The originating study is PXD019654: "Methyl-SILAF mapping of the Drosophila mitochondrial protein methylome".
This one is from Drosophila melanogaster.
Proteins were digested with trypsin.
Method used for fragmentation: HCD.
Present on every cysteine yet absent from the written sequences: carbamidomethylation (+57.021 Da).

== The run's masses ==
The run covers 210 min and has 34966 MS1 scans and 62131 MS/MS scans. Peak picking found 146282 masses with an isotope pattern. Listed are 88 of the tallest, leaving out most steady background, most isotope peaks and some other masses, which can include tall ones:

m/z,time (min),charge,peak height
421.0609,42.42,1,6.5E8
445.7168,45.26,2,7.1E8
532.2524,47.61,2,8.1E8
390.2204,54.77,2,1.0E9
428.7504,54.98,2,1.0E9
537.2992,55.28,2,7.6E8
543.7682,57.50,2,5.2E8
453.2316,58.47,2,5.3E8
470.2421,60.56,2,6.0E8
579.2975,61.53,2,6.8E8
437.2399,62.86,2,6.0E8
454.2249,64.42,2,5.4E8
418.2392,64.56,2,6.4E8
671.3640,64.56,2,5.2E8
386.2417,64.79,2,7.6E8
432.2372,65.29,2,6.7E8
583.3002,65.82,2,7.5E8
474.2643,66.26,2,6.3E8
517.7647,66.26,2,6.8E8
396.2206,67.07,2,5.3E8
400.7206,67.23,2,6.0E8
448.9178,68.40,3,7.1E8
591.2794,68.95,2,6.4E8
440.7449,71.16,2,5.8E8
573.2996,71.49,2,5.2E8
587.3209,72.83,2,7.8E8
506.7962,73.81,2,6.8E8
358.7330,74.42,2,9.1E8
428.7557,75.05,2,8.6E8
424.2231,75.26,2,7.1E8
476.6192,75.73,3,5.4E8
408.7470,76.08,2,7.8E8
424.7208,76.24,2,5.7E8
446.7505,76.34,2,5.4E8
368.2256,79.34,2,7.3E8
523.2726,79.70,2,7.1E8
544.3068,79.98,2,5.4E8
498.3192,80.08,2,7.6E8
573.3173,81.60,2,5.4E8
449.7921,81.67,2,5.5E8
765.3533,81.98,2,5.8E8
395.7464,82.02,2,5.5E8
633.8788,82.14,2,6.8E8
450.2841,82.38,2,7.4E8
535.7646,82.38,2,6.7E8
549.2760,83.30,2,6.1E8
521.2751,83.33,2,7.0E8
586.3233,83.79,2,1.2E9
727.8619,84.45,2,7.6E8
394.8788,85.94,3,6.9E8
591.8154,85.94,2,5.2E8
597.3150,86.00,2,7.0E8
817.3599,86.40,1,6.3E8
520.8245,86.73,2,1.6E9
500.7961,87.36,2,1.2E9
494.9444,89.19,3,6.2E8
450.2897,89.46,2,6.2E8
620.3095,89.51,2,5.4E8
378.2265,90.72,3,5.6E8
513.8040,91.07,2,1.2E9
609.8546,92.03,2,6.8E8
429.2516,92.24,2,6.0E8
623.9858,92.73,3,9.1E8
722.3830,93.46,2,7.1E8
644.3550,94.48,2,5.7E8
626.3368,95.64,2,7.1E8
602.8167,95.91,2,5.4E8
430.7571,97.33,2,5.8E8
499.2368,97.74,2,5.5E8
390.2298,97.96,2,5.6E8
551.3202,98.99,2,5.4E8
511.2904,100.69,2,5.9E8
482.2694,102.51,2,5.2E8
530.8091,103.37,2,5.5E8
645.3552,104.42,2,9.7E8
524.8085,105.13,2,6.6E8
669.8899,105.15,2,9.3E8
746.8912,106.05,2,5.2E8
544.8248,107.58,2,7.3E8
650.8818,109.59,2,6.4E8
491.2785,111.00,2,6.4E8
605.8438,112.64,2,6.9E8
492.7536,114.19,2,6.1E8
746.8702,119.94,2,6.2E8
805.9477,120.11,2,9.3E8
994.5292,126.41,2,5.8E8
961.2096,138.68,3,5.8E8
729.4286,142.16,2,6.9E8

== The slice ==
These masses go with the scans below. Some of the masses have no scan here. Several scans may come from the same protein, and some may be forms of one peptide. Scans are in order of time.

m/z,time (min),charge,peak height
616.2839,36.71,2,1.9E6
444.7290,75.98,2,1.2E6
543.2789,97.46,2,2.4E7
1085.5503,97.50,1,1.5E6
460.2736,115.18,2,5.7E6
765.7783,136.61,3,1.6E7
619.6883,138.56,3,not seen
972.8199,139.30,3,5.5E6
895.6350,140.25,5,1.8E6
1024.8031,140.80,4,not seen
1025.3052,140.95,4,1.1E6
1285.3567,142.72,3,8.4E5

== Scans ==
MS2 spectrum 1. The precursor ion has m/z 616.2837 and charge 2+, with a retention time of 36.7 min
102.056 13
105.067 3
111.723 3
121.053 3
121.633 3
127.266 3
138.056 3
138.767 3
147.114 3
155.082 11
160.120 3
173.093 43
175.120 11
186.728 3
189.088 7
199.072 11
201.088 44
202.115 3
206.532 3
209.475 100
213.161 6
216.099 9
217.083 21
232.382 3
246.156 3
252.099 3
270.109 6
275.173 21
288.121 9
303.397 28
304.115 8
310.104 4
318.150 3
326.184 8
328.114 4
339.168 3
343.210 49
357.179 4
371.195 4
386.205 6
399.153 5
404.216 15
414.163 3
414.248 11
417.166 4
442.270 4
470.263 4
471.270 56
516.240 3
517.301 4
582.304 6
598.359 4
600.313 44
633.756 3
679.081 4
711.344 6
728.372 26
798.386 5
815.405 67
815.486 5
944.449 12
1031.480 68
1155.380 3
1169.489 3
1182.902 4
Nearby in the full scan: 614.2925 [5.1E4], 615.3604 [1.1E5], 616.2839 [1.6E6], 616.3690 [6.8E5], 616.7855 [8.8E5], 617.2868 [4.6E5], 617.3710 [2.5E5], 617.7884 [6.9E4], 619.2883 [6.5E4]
Match: AESESQEGAPAR (confidence 99%)
Protein: IP11341p (Dmel\CG5611, Q9VB17)
Assignments: 102.056 (immonium E), 173.093 (a2), 175.120 (y1), 189.088 (internal-ES-CO), 199.072 (internal-ES-H2O), 201.088 (b2), 216.099 (internal-SQ), 217.083 (internal-ES), 246.156 (y2), 270.109 (b3-H2O), 288.121 (b3), 304.115 (internal-SES), 326.184 (y3-NH3), 343.210 (y3), 399.153 (b4-H2O), 414.248 (y4), 417.166 (b4), 471.270 (y5), 516.240 (y10^2), 582.304 (y6-H2O), 600.313 (y6), 711.344 (y7-NH3), 728.372 (y7), 815.405 (y8), 944.449 (y9), 1031.480 (y10)

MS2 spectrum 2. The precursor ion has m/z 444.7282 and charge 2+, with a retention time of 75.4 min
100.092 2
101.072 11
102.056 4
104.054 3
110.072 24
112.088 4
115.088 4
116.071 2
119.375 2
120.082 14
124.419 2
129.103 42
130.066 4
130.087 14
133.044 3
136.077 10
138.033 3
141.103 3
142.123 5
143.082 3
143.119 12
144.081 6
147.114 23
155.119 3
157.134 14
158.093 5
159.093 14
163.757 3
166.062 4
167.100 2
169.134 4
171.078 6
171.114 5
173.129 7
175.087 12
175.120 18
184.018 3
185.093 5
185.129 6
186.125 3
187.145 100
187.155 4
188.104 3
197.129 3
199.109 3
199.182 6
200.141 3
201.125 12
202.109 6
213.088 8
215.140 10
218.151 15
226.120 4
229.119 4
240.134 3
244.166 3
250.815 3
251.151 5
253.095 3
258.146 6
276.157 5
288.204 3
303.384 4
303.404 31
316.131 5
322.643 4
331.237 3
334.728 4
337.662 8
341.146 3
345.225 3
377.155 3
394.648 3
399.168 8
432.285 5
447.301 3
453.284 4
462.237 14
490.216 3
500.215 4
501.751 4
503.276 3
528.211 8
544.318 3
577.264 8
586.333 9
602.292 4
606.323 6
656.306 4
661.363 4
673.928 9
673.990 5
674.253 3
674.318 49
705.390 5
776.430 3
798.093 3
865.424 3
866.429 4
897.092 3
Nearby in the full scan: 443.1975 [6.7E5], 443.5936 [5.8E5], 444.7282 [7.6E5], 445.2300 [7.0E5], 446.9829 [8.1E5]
Match: TIPDWEK (confidence 98%)
Protein: IP11341p (Dmel\CG5611, Q9VB17)
Assignments: 102.056 (immonium E), 129.103 (y1-H2O), 130.087 (y1-NH3), 147.114 (y1), 159.093 (immonium W), 187.145 (a2), 197.129 (b2-H2O), 215.140 (b2), 258.146 (y2-H2O), 276.157 (y2), 337.662 (y5^2), 399.168 (internal-PDW), 462.237 (y3), 528.211 (internal-PDWE), 577.264 (y4), 656.306 (y5-H2O), 674.318 (y5)

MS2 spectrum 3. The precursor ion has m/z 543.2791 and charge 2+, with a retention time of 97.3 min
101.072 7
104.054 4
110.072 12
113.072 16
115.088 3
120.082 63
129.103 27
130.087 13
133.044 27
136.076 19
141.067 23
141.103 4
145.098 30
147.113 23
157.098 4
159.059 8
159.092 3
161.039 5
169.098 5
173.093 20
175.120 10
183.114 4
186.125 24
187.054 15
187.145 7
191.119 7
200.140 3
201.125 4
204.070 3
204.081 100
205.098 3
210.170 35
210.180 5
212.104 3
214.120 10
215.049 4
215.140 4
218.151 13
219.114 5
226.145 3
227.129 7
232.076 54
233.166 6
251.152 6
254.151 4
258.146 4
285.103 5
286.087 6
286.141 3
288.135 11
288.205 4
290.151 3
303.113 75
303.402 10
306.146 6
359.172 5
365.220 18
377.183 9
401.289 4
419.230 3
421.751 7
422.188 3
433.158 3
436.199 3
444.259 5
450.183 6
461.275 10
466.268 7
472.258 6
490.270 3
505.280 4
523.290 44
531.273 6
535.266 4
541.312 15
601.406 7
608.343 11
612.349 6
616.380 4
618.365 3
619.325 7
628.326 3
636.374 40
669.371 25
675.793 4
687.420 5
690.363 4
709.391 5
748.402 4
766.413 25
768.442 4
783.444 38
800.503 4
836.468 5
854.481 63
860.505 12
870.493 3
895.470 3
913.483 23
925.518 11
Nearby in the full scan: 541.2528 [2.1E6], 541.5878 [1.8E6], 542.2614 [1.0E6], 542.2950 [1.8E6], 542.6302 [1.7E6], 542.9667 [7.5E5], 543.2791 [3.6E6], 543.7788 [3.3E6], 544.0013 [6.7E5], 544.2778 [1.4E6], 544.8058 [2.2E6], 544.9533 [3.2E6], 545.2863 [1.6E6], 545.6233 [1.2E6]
Match: CAAFIGTFAK (confidence 99%)
Protein: Enoyl-CoA delta isomerase 1, mitochondrial (Dmel\CG4594, Q9VL67)
Assignments: 120.082 (immonium F), 129.103 (y1-H2O), 130.087 (y1-NH3), 133.044 (a1), 147.113 (y1), 191.119 (internal-AF-CO), 200.140 (y2-H2O), 201.125 (y2-NH3), 204.081 (a2), 218.151 (y2), 219.114 (internal-AF), 232.076 (b2), 285.103 (b3-H2O), 288.135 (internal-GTF-H2O), 290.151 (internal-AAF), 303.113 (b3), 306.146 (internal-GTF), 365.220 (y3), 377.183 (internal-GTFA), 419.230 (y8-NH3^2), 422.188 (a4), 450.183 (b4), 466.268 (y4), 505.280 (y5-H2O), 523.290 (y5), 618.365 (y6-H2O), 636.374 (y6), 766.413 (y7-NH3), 783.444 (y7), 836.468 (y8-H2O), 854.481 (y8), 925.518 (y9)

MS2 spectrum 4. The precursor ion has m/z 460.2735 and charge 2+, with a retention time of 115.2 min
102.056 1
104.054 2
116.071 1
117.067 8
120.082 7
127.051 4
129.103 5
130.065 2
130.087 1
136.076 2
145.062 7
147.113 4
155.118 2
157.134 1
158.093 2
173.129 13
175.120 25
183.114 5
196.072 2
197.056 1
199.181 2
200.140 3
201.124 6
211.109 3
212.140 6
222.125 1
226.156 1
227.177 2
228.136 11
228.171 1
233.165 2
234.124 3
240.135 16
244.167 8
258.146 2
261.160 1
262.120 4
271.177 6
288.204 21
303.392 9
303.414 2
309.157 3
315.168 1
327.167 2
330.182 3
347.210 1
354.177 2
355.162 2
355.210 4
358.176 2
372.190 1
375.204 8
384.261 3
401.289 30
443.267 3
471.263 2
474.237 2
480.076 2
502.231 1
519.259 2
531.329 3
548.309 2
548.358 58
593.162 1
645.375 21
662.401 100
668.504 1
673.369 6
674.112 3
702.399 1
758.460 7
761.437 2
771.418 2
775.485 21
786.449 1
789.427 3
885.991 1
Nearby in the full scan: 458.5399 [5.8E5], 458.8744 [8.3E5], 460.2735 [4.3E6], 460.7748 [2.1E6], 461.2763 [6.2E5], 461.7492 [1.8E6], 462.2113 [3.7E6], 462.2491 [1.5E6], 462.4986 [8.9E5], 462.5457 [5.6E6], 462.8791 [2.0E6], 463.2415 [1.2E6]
Match: GSLNFLLR (confidence 99%)
Protein: IP11341p (Dmel\CG5611, Q9VB17)
Assignments: 117.067 (a2), 120.082 (immonium F), 127.051 (b2-H2O), 145.062 (b2), 158.093 (y1-NH3), 173.129 (internal-SL-CO), 175.120 (y1), 183.114 (internal-SL-H2O), 199.181 (internal-LL-CO), 200.140 (internal-LN-CO), 201.124 (internal-SL), 227.177 (internal-LL), 228.136 (internal-LN), 233.165 (internal-FL-CO), 234.124 (internal-NF-CO), 240.135 (b3-H2O), 258.146 (b3), 261.160 (internal-FL), 262.120 (internal-NF), 271.177 (y2-NH3), 288.204 (y2), 315.168 (internal-SLN), 354.177 (b4-H2O), 355.162 (b4-NH3), 372.190 (b4), 375.204 (internal-LNF), 384.261 (y3-NH3), 401.289 (y3), 502.231 (b5-NH3), 519.259 (b5), 531.329 (y4-NH3), 548.358 (y4), 645.375 (y5-NH3), 662.401 (y5), 758.460 (y6-NH3), 775.485 (y6)

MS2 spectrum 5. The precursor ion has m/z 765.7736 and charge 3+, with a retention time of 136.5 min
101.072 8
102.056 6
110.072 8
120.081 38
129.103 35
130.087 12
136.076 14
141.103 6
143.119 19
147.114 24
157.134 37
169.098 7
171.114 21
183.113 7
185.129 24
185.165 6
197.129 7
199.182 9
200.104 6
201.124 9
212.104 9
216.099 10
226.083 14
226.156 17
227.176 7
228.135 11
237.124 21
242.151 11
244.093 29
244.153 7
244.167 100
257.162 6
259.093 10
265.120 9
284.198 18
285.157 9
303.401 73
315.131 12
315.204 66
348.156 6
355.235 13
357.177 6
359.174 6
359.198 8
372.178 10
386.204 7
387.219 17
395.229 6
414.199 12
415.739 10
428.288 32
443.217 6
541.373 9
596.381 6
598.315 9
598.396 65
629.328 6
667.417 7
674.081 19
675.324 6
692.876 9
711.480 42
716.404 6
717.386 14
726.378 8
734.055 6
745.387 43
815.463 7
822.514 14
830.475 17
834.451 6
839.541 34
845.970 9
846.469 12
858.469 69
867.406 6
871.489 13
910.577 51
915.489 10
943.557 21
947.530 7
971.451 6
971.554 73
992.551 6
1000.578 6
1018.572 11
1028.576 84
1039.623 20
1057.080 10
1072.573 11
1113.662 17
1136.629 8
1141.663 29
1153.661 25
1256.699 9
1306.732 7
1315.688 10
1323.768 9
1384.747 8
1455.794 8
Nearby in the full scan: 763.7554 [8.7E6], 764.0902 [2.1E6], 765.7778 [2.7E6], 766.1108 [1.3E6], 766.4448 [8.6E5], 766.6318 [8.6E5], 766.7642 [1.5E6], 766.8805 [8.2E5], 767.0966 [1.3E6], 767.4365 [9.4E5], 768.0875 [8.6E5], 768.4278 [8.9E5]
Match: VMRPNFLIGLNEAQLGIIAPK at M+1 (confidence 90%)
Protein: Enoyl-CoA delta isomerase 1, mitochondrial (Dmel\CG4594, Q9VL67)
Assignments: 101.072 (immonium Q), 102.056 (immonium E), 120.081 (immonium F), 129.103 (y1-H2O), 130.087 (y1-NH3), 141.103 (internal-AP-CO), 143.119 (internal-IG-CO), 147.114 (y1), 157.134 (internal-IA-CO), 169.098 (internal-AP), 171.114 (internal-IG), 185.129 (internal-IA), 199.182 (internal-LI-CO), 200.104 (internal-AQ), 212.104 (internal-PN), 216.099 (internal-NE-CO), 226.083 (internal-NE-H2O), 226.156 (y2-H2O), 227.176 (internal-LI), 228.135 (internal-LN), 242.151 (internal-QL), 244.093 (internal-NE), 244.167 (y2), 284.198 (internal-LIG), 285.157 (internal-GLN), 315.131 (internal-NEA), 315.204 (y3), 355.235 (internal-GIIA), 357.177 (internal-LNE), 359.174 (internal-PNF), 387.219 (b3), 414.199 (internal-GLNE), 428.288 (y4), 541.373 (y5), 598.315 (b5), 598.396 (y6), 692.876 (b12^2), 711.480 (y7), 717.386 (a6), 745.387 (b6), 822.514 (y8-NH3), 830.475 (a7), 839.541 (y8), 858.469 (b7), 910.577 (y9), 943.557 (a8), 971.554 (b8), 1000.578 (a9), 1028.576 (b9), 1039.623 (y10), 1113.662 (a10), 1136.629 (y11-NH3), 1141.663 (b10), 1153.661 (y11), 1306.732 (y13-NH3), 1323.768 (y13), 1384.747 (b12), 1455.794 (b13)

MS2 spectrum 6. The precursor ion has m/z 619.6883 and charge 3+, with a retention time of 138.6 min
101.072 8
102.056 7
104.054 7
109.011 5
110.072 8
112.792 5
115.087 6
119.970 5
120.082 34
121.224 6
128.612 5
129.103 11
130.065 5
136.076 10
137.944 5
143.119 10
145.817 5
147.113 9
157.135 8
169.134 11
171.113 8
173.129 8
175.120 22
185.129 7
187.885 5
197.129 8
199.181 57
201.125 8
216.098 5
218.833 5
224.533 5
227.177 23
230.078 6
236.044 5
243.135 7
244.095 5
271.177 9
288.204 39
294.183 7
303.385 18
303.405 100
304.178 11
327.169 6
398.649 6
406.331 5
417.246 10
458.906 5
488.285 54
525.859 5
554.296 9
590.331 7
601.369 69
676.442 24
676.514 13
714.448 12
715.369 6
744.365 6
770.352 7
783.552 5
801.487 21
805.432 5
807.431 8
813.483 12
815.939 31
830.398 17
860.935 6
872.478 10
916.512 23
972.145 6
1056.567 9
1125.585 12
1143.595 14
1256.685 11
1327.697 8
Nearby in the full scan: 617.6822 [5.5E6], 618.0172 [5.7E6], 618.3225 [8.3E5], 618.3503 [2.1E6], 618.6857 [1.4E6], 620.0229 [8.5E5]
Match: LLFRPWQDSLLAELR (confidence 99%)
Protein: EG:BACN32G11.4 protein (Dmel\CG14787, Q9W591)
Assignments: 101.072 (immonium Q), 102.056 (immonium E), 120.082 (immonium F), 157.135 (internal-LA-CO), 173.129 (internal-SL-CO), 175.120 (y1), 185.129 (internal-LA), 199.181 (a2), 201.125 (internal-SL), 216.098 (internal-QD-CO), 227.177 (b2), 243.135 (internal-EL), 244.095 (internal-QD), 271.177 (y2-NH3), 288.204 (y2), 304.178 (internal-FR), 417.246 (y3), 488.285 (y4), 601.369 (y5), 714.448 (y6), 801.487 (y7), 807.431 (y13-NH3^2), 813.483 (b6), 815.939 (y13^2), 872.478 (y14^2), 916.512 (y8), 1056.567 (b8), 1125.585 (b9-H2O), 1143.595 (b9), 1256.685 (b10), 1327.697 (y11)

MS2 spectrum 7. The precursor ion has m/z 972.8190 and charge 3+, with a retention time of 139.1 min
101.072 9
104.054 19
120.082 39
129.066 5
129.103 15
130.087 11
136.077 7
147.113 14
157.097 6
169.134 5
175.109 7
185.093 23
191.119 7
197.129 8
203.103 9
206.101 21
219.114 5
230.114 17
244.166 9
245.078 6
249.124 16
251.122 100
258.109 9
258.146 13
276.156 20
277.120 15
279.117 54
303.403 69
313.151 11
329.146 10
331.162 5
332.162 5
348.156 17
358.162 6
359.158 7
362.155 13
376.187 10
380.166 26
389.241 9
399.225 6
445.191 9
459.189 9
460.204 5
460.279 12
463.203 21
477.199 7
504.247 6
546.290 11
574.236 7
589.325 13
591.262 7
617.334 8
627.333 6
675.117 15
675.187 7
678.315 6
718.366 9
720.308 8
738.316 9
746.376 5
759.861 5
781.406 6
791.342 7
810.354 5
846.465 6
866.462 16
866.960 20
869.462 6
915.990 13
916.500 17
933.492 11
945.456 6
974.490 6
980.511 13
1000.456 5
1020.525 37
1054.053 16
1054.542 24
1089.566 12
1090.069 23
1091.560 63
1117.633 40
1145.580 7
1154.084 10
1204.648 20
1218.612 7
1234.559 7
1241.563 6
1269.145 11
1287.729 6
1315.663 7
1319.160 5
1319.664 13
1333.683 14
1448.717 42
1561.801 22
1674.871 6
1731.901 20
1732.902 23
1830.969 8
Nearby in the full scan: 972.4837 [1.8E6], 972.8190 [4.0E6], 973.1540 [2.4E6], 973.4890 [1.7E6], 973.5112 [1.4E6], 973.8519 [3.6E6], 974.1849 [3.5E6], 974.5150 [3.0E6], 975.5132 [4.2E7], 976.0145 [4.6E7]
Match: MFTTQEAFEVGLIDEIASSKEEALEK at M+1 (confidence 99%)
Protein: Enoyl-CoA delta isomerase 1, mitochondrial (Dmel\CG4594, Q9VL67)
Assignments: 101.072 (immonium Q), 104.054 (immonium M), 120.082 (immonium F), 129.103 (y1-H2O), 130.087 (y1-NH3), 147.113 (y1), 157.097 (internal-VG), 175.109 (internal-TT-CO), 185.093 (internal-TT-H2O), 191.119 (internal-AF-CO), 203.103 (internal-TT), 219.114 (internal-AF), 230.114 (internal-TQ), 245.078 (internal-DE), 249.124 (internal-FT), 251.122 (a2), 258.109 (internal-QE), 258.146 (y2-H2O), 276.156 (y2), 277.120 (internal-FE), 279.117 (b2), 313.151 (internal-TTQ-H2O), 329.146 (internal-QEA), 331.162 (internal-TTQ), 348.156 (internal-EAF), 358.162 (internal-IDE), 359.158 (internal-TQE), 362.155 (b3-H2O), 376.187 (internal-FEV), 380.166 (b3), 389.241 (y3), 399.225 (internal-EVGL), 460.204 (internal-TTQE), 460.279 (y4), 463.203 (b4-H2O), 477.199 (internal-EAFE), 546.290 (y10^2), 589.325 (y5), 591.262 (b5-H2O), 718.366 (y6), 720.308 (b6-H2O), 738.316 (b6), 781.406 (y14^2), 791.342 (b7-H2O), 846.465 (y7), 866.462 (y16^2), 866.960 (y16^2 M+1), 915.990 (y17^2), 916.500 (y17^2 M+1), 933.492 (y8), 980.511 (y18^2), 1020.525 (y9), 1054.053 (y19^2), 1089.566 (y20^2), 1090.069 (y20^2 M+1), 1091.560 (y10), 1145.580 (y21-NH3^2), 1154.084 (y21^2), 1204.648 (y11), 1241.563 (b11), 1315.663 (y12-H2O), 1319.160 (y24^2), 1319.664 (y24^2 M+1), 1333.683 (y12), 1448.717 (y13), 1561.801 (y14), 1674.871 (y15), 1731.901 (y16), 1732.902 (y16 M+1), 1830.969 (y17)

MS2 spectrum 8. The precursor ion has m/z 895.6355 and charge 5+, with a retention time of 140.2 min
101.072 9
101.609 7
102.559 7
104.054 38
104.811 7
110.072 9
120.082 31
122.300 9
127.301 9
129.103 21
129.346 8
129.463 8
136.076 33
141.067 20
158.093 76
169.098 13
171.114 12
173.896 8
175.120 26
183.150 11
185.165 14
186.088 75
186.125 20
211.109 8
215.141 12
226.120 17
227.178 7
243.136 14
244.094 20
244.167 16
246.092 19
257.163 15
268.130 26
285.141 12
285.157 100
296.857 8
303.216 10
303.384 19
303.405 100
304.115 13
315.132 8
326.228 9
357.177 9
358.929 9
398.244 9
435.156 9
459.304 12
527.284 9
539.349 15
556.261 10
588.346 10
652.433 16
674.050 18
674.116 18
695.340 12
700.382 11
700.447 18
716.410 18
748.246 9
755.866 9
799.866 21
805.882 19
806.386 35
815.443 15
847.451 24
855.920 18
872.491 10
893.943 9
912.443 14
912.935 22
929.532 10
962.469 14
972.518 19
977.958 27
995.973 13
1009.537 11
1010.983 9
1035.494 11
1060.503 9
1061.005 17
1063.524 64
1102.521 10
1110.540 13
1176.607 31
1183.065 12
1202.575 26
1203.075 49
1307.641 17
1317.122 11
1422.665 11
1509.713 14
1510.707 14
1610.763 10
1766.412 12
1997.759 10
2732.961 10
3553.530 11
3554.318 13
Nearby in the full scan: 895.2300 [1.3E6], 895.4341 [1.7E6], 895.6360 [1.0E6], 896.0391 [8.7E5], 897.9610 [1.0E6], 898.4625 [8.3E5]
Match: NAVLENANAYNKPGFHVASYNEIMNVTSDMITDMQEGVKR at M+3 (confidence 90%); NAVLENANAYNKPGFHVASYN(+0.98)EIMNVTSDMITDMQEGVKR at M+2 (confidence 5%)
Protein: IP11341p (Dmel\CG5611, Q9VB17)
Assignments for the first candidate: 101.072 (immonium Q), 104.054 (immonium M), 110.072 (immonium H), 120.082 (immonium F), 136.076 (immonium Y), 158.093 (a2), 171.114 (internal-AV), 175.120 (y1), 186.088 (b2), 215.141 (internal-IT), 243.136 (internal-LE), 244.094 (internal-EN), 246.092 (internal-MN), 257.163 (a3), 268.130 (b3-NH3), 285.157 (b3), 303.216 (y2), 304.115 (internal-TSD), 315.132 (internal-ENA), 357.177 (internal-LEN), 398.244 (b4), 435.156 (internal-TSDM), 459.304 (y4), 527.284 (b5), 588.346 (y5), 695.340 (b7-NH3), 716.410 (y6), 805.882 (y14^2), 806.386 (y14^2 M+1), 847.451 (y7), 912.443 (y16^2), 962.469 (y8), 977.958 (y17^2), 1060.503 (b10), 1063.524 (y9), 1176.607 (y10), 1202.575 (b22^2), 1203.075 (b22^2 M+1), 1307.641 (y11), 1422.665 (y12), 1509.713 (y13), 1510.707 (y13 M+1), 1610.763 (y14)

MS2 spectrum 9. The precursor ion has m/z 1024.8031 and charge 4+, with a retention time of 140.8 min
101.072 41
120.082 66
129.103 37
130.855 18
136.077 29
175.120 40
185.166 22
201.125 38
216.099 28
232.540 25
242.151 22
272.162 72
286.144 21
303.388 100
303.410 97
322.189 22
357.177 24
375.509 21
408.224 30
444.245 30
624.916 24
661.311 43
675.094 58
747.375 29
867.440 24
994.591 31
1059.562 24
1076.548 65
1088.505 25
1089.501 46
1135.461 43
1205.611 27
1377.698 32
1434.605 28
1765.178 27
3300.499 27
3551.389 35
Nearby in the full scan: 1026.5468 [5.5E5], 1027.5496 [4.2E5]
Match: TGIATLTMNRPPVNSQNVQLLLDLQTSISEIENNKSR at M+1 (confidence 55%); anything else (confidence 45%)
Protein: Enoyl-CoA delta isomerase 1, mitochondrial (Dmel\CG4594, Q9VL67), if the peptide is right
Assignments: 101.072 (immonium Q), 175.120 (y1), 242.151 (internal-GIA), 272.162 (b3), 357.177 (internal-DLQ), 408.224 (internal-PPVN), 444.245 (b5), 747.375 (y6), 867.440 (y15^2), 1059.562 (b10), 1076.548 (y9), 1377.698 (y12)

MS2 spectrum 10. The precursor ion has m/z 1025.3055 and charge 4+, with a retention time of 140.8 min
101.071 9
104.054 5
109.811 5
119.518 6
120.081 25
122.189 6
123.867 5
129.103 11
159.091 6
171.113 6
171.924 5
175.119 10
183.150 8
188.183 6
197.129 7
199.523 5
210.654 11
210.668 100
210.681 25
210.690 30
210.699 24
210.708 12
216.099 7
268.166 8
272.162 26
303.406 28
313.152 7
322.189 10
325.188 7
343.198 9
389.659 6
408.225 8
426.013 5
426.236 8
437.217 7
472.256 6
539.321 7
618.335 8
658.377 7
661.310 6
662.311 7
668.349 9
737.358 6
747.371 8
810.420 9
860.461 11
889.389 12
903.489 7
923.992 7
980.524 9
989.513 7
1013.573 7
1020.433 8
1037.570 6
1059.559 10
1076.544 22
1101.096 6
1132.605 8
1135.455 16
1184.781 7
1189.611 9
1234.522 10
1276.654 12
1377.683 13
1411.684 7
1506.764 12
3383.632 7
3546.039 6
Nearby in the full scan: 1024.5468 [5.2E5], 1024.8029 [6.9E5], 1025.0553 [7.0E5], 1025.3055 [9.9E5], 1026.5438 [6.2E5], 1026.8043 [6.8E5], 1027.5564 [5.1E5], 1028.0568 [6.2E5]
Match: TGIATLTMNRPPVNSQNVQLLLDLQTSISEIENNKSR at M+3 (confidence 80%); anything else (confidence 20%)
Protein: Enoyl-CoA delta isomerase 1, mitochondrial (Dmel\CG4594, Q9VL67), if the peptide is right
Assignments: 101.071 (immonium Q), 104.054 (immonium M), 175.119 (y1), 272.162 (b3), 325.188 (b4-H2O), 343.198 (b4), 408.225 (internal-PPVN), 426.236 (b5-H2O), 539.321 (b6-H2O), 618.335 (y5), 658.377 (b7), 668.349 (b13-NH3^2), 747.371 (y6), 860.461 (y7), 923.992 (y16^2), 980.524 (y17^2), 989.513 (y8), 1059.559 (b10), 1076.544 (y9), 1101.096 (y19^2), 1189.611 (y10), 1276.654 (y11), 1377.683 (y12)

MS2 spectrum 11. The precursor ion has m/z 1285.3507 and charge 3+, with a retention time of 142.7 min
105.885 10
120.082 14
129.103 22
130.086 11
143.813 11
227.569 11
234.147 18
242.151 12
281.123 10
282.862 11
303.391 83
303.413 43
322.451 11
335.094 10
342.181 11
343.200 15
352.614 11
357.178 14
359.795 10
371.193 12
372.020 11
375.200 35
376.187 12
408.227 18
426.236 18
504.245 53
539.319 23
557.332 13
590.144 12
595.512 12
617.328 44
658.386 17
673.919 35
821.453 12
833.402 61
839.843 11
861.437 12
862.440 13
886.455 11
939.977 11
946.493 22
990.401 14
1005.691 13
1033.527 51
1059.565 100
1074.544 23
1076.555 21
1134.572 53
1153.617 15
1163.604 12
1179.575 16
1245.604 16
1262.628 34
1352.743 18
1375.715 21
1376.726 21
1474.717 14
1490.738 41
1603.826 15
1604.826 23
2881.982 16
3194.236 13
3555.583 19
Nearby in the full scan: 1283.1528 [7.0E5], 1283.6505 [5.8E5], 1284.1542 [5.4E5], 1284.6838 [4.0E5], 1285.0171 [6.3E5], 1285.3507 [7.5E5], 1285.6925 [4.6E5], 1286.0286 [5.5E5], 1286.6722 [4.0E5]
Match: TGIATLTMNRPPVNSQNVQLLLDLQTSISEIENNK at M+2 (confidence 65%); TGIATLTMNRPPVNSQN(+0.98)VQLLLDLQTSISEIENNK at M+1 (confidence 10%); TGIATLTMNRPPVN(+0.98)SQNVQLLLDLQTSISEIENNK at M+1 (confidence 10%); anything else (confidence 15%)
Protein: Enoyl-CoA delta isomerase 1, mitochondrial (Dmel\CG4594, Q9VL67)
Assignments for the first candidate: 129.103 (y1-H2O), 130.086 (y1-NH3), 242.151 (internal-QL), 342.181 (internal-QNV), 343.200 (b4), 357.178 (internal-DLQ), 375.200 (y3), 408.227 (internal-PPVN), 426.236 (b5-H2O), 504.245 (y4), 539.319 (b6-H2O), 557.332 (b6), 617.328 (y5), 658.386 (b7), 833.402 (y7), 946.493 (y8), 1033.527 (y9), 1059.565 (b10), 1134.572 (y10), 1245.604 (y11-NH3), 1262.628 (y11), 1352.743 (b13), 1375.715 (y12), 1376.726 (y12 M+1), 1490.738 (y13), 1603.826 (y14), 1604.826 (y14 M+1)

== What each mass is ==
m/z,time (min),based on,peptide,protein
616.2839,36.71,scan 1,AESESQEGAPAR,IP11341p (Q9VB17)
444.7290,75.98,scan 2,TIPDWEK,IP11341p (Q9VB17)
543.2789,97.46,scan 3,CAAFIGTFAK,"Enoyl-CoA delta isomerase 1, mitochondrial (Q9VL67)"
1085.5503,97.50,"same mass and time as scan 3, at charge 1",CAAFIGTFAK,"Enoyl-CoA delta isomerase 1, mitochondrial (Q9VL67)"
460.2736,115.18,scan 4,GSLNFLLR,IP11341p (Q9VB17)
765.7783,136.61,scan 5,VMRPNFLIGLNEAQLGIIAPK at M+1,"Enoyl-CoA delta isomerase 1, mitochondrial (Q9VL67)"
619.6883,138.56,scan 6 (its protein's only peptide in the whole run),LLFRPWQDSLLAELR,EG:BACN32G11.4 protein (Q9W591) (rests on one peptide)
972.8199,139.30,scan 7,MFTTQEAFEVGLIDEIASSKEEALEK at M+1,"Enoyl-CoA delta isomerase 1, mitochondrial (Q9VL67)"
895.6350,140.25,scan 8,NAVLENANAYNKPGFHVASYNEIMNVTSDMITDMQEGVKR at M+3,IP11341p (Q9VB17)
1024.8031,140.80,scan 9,TGIATLTMNRPPVNSQNVQLLLDLQTSISEIENNKSR at M+1 (uncertain),"Enoyl-CoA delta isomerase 1, mitochondrial (Q9VL67), if the peptide is right"
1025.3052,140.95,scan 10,TGIATLTMNRPPVNSQNVQLLLDLQTSISEIENNKSR at M+3 (uncertain),"Enoyl-CoA delta isomerase 1, mitochondrial (Q9VL67), if the peptide is right"
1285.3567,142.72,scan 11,TGIATLTMNRPPVNSQNVQLLLDLQTSISEIENNK at M+2 (uncertain),"Enoyl-CoA delta isomerase 1, mitochondrial (Q9VL67)"

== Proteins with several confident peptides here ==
- Scans 1, 2, 4 and 8: 4 peptides of IP11341p (Dmel\CG5611, Q9VB17). These scans cover residues 30-41, 114-121, 249-288 and 308-314 of its 326 residues.
- Scans 3, 5, 7 and 11: 4 peptides of Enoyl-CoA delta isomerase 1, mitochondrial (Dmel\CG4594, Q9VL67). These scans cover residues 34-68, 143-163 and 187-222 of its 280 residues. Scans 9 and 10 may belong here too.